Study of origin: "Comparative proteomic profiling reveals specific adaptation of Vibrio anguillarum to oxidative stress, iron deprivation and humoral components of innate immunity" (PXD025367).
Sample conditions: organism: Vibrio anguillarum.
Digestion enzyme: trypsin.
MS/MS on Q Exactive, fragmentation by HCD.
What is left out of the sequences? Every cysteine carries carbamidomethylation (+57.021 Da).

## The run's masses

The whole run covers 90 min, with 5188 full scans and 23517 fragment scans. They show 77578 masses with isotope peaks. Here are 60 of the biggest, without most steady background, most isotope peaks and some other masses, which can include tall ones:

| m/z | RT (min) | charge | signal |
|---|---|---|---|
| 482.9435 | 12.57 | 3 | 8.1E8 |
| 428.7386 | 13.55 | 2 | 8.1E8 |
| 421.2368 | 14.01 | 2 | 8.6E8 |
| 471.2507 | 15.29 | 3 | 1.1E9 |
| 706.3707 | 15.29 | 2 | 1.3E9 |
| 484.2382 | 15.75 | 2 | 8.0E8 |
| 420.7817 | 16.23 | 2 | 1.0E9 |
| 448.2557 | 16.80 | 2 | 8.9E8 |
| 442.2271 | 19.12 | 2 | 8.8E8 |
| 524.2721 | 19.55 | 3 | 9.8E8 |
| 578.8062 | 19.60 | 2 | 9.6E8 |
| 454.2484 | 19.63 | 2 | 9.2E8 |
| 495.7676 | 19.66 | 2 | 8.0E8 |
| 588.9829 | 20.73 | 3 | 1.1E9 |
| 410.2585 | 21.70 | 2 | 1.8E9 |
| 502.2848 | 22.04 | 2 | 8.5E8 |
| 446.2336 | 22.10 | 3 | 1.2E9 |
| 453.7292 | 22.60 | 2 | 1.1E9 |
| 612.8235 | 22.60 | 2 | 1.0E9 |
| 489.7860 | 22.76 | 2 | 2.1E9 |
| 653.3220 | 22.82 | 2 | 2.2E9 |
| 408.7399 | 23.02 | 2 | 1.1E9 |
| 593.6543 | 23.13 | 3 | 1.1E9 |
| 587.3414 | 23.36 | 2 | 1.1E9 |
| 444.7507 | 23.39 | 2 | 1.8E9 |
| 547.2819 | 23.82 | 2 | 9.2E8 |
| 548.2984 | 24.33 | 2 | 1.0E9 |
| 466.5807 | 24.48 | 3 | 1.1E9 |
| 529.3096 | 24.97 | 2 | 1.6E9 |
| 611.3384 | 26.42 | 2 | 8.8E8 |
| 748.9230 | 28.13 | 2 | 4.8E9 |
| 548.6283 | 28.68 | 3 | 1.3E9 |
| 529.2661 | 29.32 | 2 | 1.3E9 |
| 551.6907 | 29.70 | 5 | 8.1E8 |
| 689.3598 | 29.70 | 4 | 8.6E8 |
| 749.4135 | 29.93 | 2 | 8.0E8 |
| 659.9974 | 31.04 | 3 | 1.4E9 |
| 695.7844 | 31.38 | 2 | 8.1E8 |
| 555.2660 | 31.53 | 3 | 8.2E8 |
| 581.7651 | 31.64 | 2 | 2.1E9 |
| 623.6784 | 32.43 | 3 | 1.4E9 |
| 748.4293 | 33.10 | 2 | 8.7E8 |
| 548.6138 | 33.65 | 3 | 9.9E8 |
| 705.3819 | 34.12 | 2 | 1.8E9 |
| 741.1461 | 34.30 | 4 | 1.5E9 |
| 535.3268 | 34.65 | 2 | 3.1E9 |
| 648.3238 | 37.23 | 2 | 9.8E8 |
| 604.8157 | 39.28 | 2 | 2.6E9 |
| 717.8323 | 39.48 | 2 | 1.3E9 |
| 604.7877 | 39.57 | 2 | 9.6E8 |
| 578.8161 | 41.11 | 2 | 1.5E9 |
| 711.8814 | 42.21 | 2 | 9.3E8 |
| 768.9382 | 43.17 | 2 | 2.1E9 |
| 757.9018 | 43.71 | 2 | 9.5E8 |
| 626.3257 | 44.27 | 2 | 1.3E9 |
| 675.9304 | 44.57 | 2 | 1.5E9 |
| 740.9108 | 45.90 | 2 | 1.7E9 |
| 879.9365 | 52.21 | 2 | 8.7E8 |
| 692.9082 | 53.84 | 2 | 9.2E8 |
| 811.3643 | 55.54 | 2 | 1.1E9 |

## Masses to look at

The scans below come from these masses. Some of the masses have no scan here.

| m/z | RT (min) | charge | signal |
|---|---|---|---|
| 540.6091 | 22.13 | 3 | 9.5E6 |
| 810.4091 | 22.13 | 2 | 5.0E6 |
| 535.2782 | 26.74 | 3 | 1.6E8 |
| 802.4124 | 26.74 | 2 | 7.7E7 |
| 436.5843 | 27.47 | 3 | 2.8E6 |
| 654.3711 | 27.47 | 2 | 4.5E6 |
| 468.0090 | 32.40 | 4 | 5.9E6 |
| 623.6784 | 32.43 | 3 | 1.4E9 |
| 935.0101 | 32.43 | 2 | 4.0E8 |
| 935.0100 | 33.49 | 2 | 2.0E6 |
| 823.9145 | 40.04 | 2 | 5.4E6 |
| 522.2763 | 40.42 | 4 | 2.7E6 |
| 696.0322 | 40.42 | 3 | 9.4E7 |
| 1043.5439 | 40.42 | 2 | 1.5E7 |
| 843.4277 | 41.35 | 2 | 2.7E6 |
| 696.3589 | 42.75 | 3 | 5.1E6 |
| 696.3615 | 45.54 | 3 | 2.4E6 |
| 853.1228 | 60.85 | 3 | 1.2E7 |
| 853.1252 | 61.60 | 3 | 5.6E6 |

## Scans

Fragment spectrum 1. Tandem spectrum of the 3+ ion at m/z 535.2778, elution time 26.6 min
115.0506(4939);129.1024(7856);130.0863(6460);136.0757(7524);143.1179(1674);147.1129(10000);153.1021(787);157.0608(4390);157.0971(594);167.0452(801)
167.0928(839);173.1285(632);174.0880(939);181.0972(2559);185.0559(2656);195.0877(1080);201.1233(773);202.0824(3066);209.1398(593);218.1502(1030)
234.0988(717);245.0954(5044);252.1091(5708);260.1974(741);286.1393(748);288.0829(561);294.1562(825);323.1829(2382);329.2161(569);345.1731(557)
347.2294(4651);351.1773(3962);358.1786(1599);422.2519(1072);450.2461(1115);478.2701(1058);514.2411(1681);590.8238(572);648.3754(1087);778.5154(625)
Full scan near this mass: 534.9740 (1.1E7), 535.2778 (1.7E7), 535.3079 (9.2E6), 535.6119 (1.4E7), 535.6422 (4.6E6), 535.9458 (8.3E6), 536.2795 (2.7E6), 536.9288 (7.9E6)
Best match: VGGHVYIDDGLMSLK (0.99)
Fragment assignments: {"GG internal": 115.0506, "a2": 129.1024, "y1-NH3": 130.0863, "Imm-Y": 136.0757, "y1": 147.1129, "b2": 157.0971, "GH-CO internal": 167.0928, "SL-CO internal": 173.1285, "GH internal": 195.0877, "SL internal": 201.1233, "GGH internal": 252.1091, "y2": 260.1974, "DGL internal": 286.1393, "DDG internal": 288.0829, "GHV internal": 294.1562, "a4": 323.1829, "y3-H2O": 329.2161, "y3": 347.2294, "b4": 351.1773, "a5": 422.2519, "b5": 450.2461, "y4": 478.2701, "y6": 648.3754}

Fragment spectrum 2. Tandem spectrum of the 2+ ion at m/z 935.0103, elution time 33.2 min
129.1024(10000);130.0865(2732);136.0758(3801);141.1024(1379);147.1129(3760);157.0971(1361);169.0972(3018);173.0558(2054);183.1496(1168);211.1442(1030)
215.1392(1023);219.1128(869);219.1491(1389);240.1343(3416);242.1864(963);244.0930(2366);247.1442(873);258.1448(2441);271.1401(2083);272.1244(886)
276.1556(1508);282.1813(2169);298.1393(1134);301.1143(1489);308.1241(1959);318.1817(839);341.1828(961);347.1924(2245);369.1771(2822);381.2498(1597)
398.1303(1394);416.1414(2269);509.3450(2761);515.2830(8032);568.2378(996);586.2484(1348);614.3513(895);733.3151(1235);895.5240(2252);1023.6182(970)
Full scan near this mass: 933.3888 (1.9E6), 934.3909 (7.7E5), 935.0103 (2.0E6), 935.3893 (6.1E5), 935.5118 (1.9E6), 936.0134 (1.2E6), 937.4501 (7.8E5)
Best match: DGAGDVAFIKPLAVPAAEK (0.99)
Fragment assignments: {"y1-H2O": 129.1024, "y1-NH3": 130.0865, "PA-CO internal": 141.1024, "y1": 147.1129, "PA internal": 169.0972, "b2": 173.0558, "PL-CO internal": 183.1496, "PL internal": 211.1442, "AF internal": 219.1128, "PAA internal": 240.1343, "IK internal": 242.1864, "b3": 244.0930, "y2-H2O": 258.1448, "GDV internal": 272.1244, "y2": 276.1556, "PLA internal": 282.1813, "b4": 301.1143, "VAF internal": 318.1817, "y3": 347.1924, "PAAE internal": 369.1771, "PLAV internal": 381.2498, "b5-H2O": 398.1303, "b5": 416.1414, "y5": 515.2830, "b7-H2O": 568.2378, "b7": 586.2484, "y6": 614.3513, "b8": 733.3151, "y9": 895.5240, "y10": 1023.6182}

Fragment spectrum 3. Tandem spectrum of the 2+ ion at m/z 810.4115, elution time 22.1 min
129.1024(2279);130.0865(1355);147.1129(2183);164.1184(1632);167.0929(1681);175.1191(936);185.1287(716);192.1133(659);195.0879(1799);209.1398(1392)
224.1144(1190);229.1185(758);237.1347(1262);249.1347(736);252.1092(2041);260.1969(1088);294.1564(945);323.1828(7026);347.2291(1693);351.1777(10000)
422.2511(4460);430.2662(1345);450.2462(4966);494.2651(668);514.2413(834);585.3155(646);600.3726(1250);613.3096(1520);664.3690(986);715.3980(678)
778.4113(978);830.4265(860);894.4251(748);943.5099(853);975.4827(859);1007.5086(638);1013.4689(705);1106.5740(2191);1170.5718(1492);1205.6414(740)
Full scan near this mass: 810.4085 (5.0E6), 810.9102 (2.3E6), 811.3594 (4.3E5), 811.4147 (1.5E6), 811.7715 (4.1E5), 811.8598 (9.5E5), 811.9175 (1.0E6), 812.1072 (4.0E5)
Against scan 1, this peptide measures about 16.00 Da heavier. The peaks in common include that scan's b4, b5, y1, y2 and y3. Moved by the same mass: scan 1's y4 to 494.2651, y6 to 664.3690.
Best match: VGGHVYIDDGLM(+15.99)SLK (0.99)
Fragment assignments: {"a2": 129.1024, "y1-NH3": 130.0865, "y1": 147.1129, "GH-CO internal": 167.0929, "GH internal": 195.0879, "HV-CO internal": 209.1398, "ID internal": 229.1185, "HV internal": 237.1347, "GGH internal": 252.1092, "y2": 260.1969, "GHV internal": 294.1564, "a4": 323.1828, "y3": 347.2291, "b4": 351.1777, "a5": 422.2511, "y4-CH4SO": 430.2662, "b5": 450.2462, "y4": 494.2651, "a6": 585.3155, "y6-CH4SO": 600.3726, "b6": 613.3096, "y6": 664.3690, "y7-CH4SO": 715.3980, "precursor-CH4SO^2+": 778.4113, "y8-CH4SO": 830.4265, "y8": 894.4251, "y9-CH4SO": 943.5099, "y9": 1007.5086, "b10": 1013.4689, "y10-CH4SO": 1106.5740, "y10": 1170.5718, "y11-CH4SO": 1205.6414}

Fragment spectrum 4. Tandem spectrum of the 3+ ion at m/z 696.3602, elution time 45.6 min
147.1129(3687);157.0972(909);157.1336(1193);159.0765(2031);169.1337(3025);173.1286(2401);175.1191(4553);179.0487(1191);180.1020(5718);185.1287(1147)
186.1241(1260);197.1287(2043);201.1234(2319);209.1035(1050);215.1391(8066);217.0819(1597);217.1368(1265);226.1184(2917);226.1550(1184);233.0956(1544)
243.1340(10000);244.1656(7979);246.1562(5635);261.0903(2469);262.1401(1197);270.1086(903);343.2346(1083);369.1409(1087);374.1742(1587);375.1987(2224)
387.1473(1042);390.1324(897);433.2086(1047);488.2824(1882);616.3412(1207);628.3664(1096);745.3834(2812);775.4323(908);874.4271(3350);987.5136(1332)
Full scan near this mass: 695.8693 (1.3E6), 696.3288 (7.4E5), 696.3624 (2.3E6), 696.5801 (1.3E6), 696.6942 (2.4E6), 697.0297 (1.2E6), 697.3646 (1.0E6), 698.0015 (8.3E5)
Best match: GKNEIASEISALQ(+0.98)EQLEAR (0.99)
Fragment assignments: {"y1": 175.1191, "b2": 186.1241, "y2": 246.1562, "y3": 375.1987, "y4": 488.2824, "y5": 616.3412, "y6": 745.3834, "y7": 874.4271, "y8": 987.5136}

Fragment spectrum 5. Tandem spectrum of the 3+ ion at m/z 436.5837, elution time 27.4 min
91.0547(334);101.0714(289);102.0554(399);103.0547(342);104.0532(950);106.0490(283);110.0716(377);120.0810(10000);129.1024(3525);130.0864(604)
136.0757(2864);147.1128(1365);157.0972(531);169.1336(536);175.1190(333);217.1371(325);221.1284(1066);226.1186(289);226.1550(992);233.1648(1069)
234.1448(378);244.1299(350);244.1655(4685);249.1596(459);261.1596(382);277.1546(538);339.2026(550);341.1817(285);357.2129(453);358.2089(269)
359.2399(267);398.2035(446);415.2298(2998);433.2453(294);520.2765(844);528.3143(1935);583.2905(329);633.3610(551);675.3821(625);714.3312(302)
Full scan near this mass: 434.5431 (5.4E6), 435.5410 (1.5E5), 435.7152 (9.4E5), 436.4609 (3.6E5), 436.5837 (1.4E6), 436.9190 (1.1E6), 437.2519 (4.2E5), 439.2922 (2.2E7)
Best match: DKLYLFIGNPK (0.99)
Fragment assignments: {"Imm-F": 120.0810, "y1-H2O": 129.1024, "y1-NH3": 130.0864, "Imm-Y": 136.0757, "y1": 147.1128, "b2-H2O": 226.1186, "y2-H2O": 226.1550, "LF-CO internal": 233.1648, "b2": 244.1299, "y2": 244.1655, "LY-CO internal": 249.1596, "LF internal": 261.1596, "LY internal": 277.1546, "b3-H2O": 339.2026, "y3-NH3": 341.1817, "b3": 357.2129, "y3": 358.2089, "y4-NH3": 398.2035, "y4": 415.2298, "b4": 520.2765, "y5": 528.3143, "b5": 633.3610, "y6": 675.3821}

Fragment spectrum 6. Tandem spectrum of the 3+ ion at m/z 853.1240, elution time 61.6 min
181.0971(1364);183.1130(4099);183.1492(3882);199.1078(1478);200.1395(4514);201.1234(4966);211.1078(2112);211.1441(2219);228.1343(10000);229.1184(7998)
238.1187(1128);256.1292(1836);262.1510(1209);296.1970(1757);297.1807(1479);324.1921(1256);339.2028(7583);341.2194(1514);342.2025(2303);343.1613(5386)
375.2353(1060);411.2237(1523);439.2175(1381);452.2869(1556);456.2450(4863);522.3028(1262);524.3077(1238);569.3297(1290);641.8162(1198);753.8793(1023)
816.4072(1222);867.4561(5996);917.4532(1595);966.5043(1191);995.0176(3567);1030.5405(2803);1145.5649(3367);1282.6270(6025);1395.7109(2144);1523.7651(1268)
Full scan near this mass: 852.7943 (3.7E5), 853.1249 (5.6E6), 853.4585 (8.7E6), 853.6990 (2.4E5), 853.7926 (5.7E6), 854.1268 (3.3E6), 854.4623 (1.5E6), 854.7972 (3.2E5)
Best match: INLN(+0.98)LGPTPIQIHDLTYMFLSR (0.70); IN(+0.98)LNLGPTPIQIHDLTYMFLSR (0.25)
The doubt is over which residue is modified.
Fragment assignments under the best match: {"PT-H2O internal": 181.0971, "LS-H2O internal": 183.1130, "PI-CO internal": 183.1492, "PT internal": 199.1078, "a2": 200.1395, "LS internal": 201.1234, "b2-NH3": 211.1078, "PI internal": 211.1441, "b2": 228.1343, "LN(+0.98) internal": 229.1184, "GPT-H2O internal": 238.1187, "GPT internal": 256.1292, "y2": 262.1510, "b3-NH3": 324.1921, "PIQ internal": 339.2028, "b3": 341.2194, "LN(+0.98)L internal": 342.2025, "NLN(+0.98) internal": 343.1613, "y3": 375.2353, "b4-NH3": 439.2175, "PIQI internal": 452.2869, "b4": 456.2450, "y4": 522.3028, "b5": 569.3297, "y10^2+": 641.8162, "y12-NH3^2+": 753.8793, "y6": 816.4072, "y14^2+": 867.4561, "y7": 917.4532, "y16^2+": 966.5043, "y17^2+": 995.0176, "y8": 1030.5405, "y9": 1145.5649, "y10": 1282.6270, "y11": 1395.7109, "y12": 1523.7651}

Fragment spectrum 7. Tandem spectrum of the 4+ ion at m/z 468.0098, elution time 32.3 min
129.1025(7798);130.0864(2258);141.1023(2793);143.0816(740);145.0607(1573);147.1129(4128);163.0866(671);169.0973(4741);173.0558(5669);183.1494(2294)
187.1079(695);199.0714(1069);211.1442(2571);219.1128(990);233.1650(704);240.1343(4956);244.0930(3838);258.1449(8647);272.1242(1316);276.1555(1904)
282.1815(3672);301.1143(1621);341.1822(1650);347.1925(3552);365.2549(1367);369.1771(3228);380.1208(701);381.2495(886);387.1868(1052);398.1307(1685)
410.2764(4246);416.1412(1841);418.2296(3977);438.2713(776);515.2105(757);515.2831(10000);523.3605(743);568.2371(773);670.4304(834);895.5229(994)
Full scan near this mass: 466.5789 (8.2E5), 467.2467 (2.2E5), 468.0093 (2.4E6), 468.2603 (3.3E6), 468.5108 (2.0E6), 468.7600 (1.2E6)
Same neutral mass as scan 2, in a different charge state. Shared peaks include scan 2's b3, b4, b5, y1, y2, y3, y5 and y9.
Best match: DGAGDVAFIKPLAVPAAEK (0.99)
Fragment assignments: {"y1-H2O": 129.1025, "y1-NH3": 130.0864, "PA-CO internal": 141.1023, "AA internal": 143.0816, "a2": 145.0607, "y1": 147.1129, "PA internal": 169.0973, "b2": 173.0558, "PL-CO internal": 183.1494, "PL internal": 211.1442, "AF internal": 219.1128, "PAA internal": 240.1343, "b3": 244.0930, "y5^2+": 258.1449, "GDV internal": 272.1242, "y2": 276.1555, "PLA internal": 282.1815, "b4": 301.1143, "y3": 347.1925, "PAAE internal": 369.1771, "PLAV internal": 381.2495, "b5-H2O": 398.1307, "KPLA internal": 410.2764, "b5": 416.1412, "y4": 418.2296, "b6": 515.2105, "y5": 515.2831, "b7-H2O": 568.2371, "y9": 895.5229}

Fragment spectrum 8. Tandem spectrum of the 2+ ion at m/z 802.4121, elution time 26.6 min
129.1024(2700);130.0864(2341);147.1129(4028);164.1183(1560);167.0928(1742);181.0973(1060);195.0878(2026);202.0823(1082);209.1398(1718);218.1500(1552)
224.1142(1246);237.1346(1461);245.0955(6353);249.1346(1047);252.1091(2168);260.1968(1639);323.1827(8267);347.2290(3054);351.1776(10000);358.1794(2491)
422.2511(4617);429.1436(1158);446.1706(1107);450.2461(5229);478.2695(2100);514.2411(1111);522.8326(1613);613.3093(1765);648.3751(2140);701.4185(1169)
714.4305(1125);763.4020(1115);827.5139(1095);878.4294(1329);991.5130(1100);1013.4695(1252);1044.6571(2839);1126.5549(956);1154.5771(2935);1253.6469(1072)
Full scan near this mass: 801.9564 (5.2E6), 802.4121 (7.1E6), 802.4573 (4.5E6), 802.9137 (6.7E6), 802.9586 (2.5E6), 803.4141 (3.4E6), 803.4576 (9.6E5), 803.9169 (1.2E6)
Same neutral mass as scan 1, at another charge and at about the same time. The peaks in common include scan 1's b4, b5, y1, y2, y3, y4 and y6.
Best match: VGGHVYIDDGLMSLK (0.99)
Fragment assignments: {"a2": 129.1024, "y1-NH3": 130.0864, "y1": 147.1129, "GH-CO internal": 167.0928, "GH internal": 195.0878, "HV-CO internal": 209.1398, "HV internal": 237.1346, "GGH internal": 252.1091, "y2": 260.1968, "a4": 323.1827, "y3": 347.2290, "b4": 351.1776, "a5": 422.2511, "b5": 450.2461, "y4": 478.2695, "b6": 613.3093, "y6": 648.3751, "y7": 763.4020, "y8": 878.4294, "y9": 991.5130, "b10": 1013.4695, "b11": 1126.5549, "y10": 1154.5771, "y11": 1253.6469}

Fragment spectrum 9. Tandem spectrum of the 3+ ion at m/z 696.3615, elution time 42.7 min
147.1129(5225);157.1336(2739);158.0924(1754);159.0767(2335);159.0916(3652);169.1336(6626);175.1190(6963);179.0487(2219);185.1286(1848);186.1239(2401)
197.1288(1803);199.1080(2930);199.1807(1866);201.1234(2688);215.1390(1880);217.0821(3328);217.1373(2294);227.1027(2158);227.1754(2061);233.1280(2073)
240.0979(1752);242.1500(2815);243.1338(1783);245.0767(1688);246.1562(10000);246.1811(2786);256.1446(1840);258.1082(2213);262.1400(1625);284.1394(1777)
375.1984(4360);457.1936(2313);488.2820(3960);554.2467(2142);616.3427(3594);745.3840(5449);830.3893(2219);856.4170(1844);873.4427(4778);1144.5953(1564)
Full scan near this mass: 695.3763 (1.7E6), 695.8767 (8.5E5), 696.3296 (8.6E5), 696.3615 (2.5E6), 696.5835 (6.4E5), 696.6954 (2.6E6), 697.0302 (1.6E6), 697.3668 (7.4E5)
The same precursor as scan 4, but 3 min earlier. A modification may sit on another residue here, which would move the fragments between the two sites. The peaks in common include that scan's b2, y1, y2, y3, y4, y5 and y6.
Best match: GKN(+0.98)EIASEISALQEQLEAR (0.90)
Fragment assignments: {"IA-CO internal": 157.1336, "y1-NH3": 158.0924, "AS internal": 159.0767, "y1": 175.1190, "IA internal": 185.1286, "b2": 186.1239, "IS internal": 201.1234, "EI-CO internal": 215.1390, "SE internal": 217.0821, "QE-H2O internal": 240.0979, "LQ internal": 242.1500, "EI internal": 243.1338, "N(+0.98)E internal": 245.0767, "y2": 246.1562, "QE internal": 258.1082, "y3": 375.1984, "y4": 488.2820, "y5": 616.3427, "y6": 745.3840, "b8": 830.3893, "y7-NH3": 856.4170, "y7": 873.4427, "y10": 1144.5953}

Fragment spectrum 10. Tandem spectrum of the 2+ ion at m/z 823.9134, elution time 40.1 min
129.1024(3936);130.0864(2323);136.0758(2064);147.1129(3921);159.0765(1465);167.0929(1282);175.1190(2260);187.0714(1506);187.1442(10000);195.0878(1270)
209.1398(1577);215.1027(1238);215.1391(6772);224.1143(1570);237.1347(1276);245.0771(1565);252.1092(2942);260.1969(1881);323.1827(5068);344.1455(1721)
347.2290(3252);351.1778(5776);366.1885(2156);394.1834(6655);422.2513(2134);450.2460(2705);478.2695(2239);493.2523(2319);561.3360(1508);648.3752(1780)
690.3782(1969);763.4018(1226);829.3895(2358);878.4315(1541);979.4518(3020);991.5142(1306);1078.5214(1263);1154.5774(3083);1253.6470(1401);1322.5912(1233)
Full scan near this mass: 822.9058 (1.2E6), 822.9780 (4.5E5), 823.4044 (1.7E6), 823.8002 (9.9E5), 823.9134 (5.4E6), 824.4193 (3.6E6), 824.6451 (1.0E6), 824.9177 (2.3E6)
Against scan 1, the neutral mass is about 43.00 Da heavier. The peaks in common include scan 1's y1, y2, y3, y4 and y6. Shifted by that mass: that scan's b4 to 394.1834, b5 to 493.2523.
Best match: (+43.01)-VGGHVYIDDGLMSLK (0.85); none of these (0.15)
Fragment assignments: {"y1-H2O": 129.1024, "y1-NH3": 130.0864, "Imm-Y": 136.0758, "y1": 147.1129, "GGH internal": 252.1092, "y2": 260.1969, "IDD internal": 344.1455, "y3": 347.2290, "GGHV internal": 351.1778, "a4": 366.1885, "b4": 394.1834, "y4": 478.2695, "b5": 493.2523, "y6": 648.3752, "y7": 763.4018, "y8": 878.4315, "y9": 991.5142, "y10": 1154.5774, "y11": 1253.6470}

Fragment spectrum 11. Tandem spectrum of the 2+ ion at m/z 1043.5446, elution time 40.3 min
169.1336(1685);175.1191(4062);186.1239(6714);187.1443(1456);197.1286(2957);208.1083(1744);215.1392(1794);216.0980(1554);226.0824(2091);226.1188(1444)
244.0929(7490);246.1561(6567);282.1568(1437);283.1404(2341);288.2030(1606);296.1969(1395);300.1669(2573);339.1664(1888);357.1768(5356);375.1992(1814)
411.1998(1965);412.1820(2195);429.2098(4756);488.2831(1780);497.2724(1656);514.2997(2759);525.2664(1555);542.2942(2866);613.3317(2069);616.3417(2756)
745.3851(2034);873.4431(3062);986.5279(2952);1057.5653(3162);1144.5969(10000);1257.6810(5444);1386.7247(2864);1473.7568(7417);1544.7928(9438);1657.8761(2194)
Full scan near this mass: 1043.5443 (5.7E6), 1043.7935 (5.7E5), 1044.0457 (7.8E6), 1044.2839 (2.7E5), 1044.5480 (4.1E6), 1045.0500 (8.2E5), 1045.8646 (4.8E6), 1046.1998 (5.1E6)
Against scan 4, the neutral mass is about 0.98 Da lighter. The peaks in common include scan 4's b2, y1, y2, y3, y4, y5 and y6. Shifted by that mass: scan 4's y7 to 873.4431, y8 to 986.5279.
Best match: GKNEIASEISALQEQLEAR (0.99)
Fragment assignments: {"y1": 175.1191, "b2": 186.1239, "NE-CO internal": 216.0980, "NE-H2O internal": 226.0824, "NE internal": 244.0929, "y2": 246.1561, "b3-H2O": 282.1568, "b3-NH3": 283.1404, "b3": 300.1669, "NEI-H2O internal": 339.1664, "NEI internal": 357.1768, "y3": 375.1992, "b4-H2O": 411.1998, "b4-NH3": 412.1820, "b4": 429.2098, "y4": 488.2831, "a5": 514.2997, "b5-NH3": 525.2664, "b5": 542.2942, "b6": 613.3317, "y5": 616.3417, "y6": 745.3851, "y7": 873.4431, "y8": 986.5279, "y9": 1057.5653, "y10": 1144.5969, "y11": 1257.6810, "y12": 1386.7247, "y13": 1473.7568, "y14": 1544.7928, "y15": 1657.8761}

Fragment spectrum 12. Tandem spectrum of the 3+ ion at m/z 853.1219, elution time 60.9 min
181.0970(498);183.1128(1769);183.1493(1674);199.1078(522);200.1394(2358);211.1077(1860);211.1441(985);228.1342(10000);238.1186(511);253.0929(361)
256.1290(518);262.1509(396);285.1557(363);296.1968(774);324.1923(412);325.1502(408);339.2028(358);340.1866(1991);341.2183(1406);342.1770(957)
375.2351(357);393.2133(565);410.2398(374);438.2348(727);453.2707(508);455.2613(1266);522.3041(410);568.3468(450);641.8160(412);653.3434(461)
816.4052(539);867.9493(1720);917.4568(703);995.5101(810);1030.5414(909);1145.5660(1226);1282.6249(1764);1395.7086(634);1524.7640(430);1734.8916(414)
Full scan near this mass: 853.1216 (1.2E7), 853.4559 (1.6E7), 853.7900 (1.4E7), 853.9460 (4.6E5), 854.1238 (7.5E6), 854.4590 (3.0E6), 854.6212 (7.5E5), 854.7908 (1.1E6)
Best match: INLNLGPTPIQ(+0.98)IHDLTYMFLSR (0.98)
Fragment assignments: {"PT-H2O internal": 181.0970, "PI-CO internal": 183.1493, "PT internal": 199.1078, "a2": 200.1394, "b2-NH3": 211.1077, "PI internal": 211.1441, "b2": 228.1342, "GPT-H2O internal": 238.1186, "HD internal": 253.0929, "GPT internal": 256.1290, "y2": 262.1509, "NLG internal": 285.1557, "b3-NH3": 324.1923, "PIQ(+0.98) internal": 340.1866, "b3": 341.2183, "NLN internal": 342.1770, "y3": 375.2351, "b4-NH3": 438.2348, "PIQ(+0.98)I internal": 453.2707, "b4": 455.2613, "y4": 522.3041, "b5": 568.3468, "y10^2+": 641.8160, "y5": 653.3434, "y6": 816.4052, "y14^2+": 867.9493, "y7": 917.4568, "y17^2+": 995.5101, "y8": 1030.5414, "y9": 1145.5660, "y10": 1282.6249, "y11": 1395.7086, "y12": 1524.7640, "y14": 1734.8916}

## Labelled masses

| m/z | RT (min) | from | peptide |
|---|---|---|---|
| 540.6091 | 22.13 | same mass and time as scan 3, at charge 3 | VGGHVYIDDGLM(+15.99)SLK |
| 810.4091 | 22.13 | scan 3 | VGGHVYIDDGLM(+15.99)SLK |
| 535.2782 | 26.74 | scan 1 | VGGHVYIDDGLMSLK |
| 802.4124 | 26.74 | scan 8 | VGGHVYIDDGLMSLK |
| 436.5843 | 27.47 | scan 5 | DKLYLFIGNPK |
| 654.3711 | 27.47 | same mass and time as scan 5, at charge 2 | DKLYLFIGNPK |
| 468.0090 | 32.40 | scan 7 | DGAGDVAFIKPLAVPAAEK |
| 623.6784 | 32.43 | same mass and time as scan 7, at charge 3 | DGAGDVAFIKPLAVPAAEK |
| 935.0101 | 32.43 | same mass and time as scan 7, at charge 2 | DGAGDVAFIKPLAVPAAEK |
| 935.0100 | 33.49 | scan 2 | DGAGDVAFIKPLAVPAAEK |
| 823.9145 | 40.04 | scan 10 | (+43.01)-VGGHVYIDDGLMSLK |
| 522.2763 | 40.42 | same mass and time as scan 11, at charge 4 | GKNEIASEISALQEQLEAR |
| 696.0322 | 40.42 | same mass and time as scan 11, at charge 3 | GKNEIASEISALQEQLEAR |
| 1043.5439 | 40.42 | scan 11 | GKNEIASEISALQEQLEAR |
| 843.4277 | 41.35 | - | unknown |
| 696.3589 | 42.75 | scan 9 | GKN(+0.98)EIASEISALQEQLEAR |
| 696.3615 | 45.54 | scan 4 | GKNEIASEISALQ(+0.98)EQLEAR |
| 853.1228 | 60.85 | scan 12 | INLNLGPTPIQ(+0.98)IHDLTYMFLSR |
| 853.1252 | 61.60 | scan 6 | INLN(+0.98)LGPTPIQIHDLTYMFLSR (site uncertain) |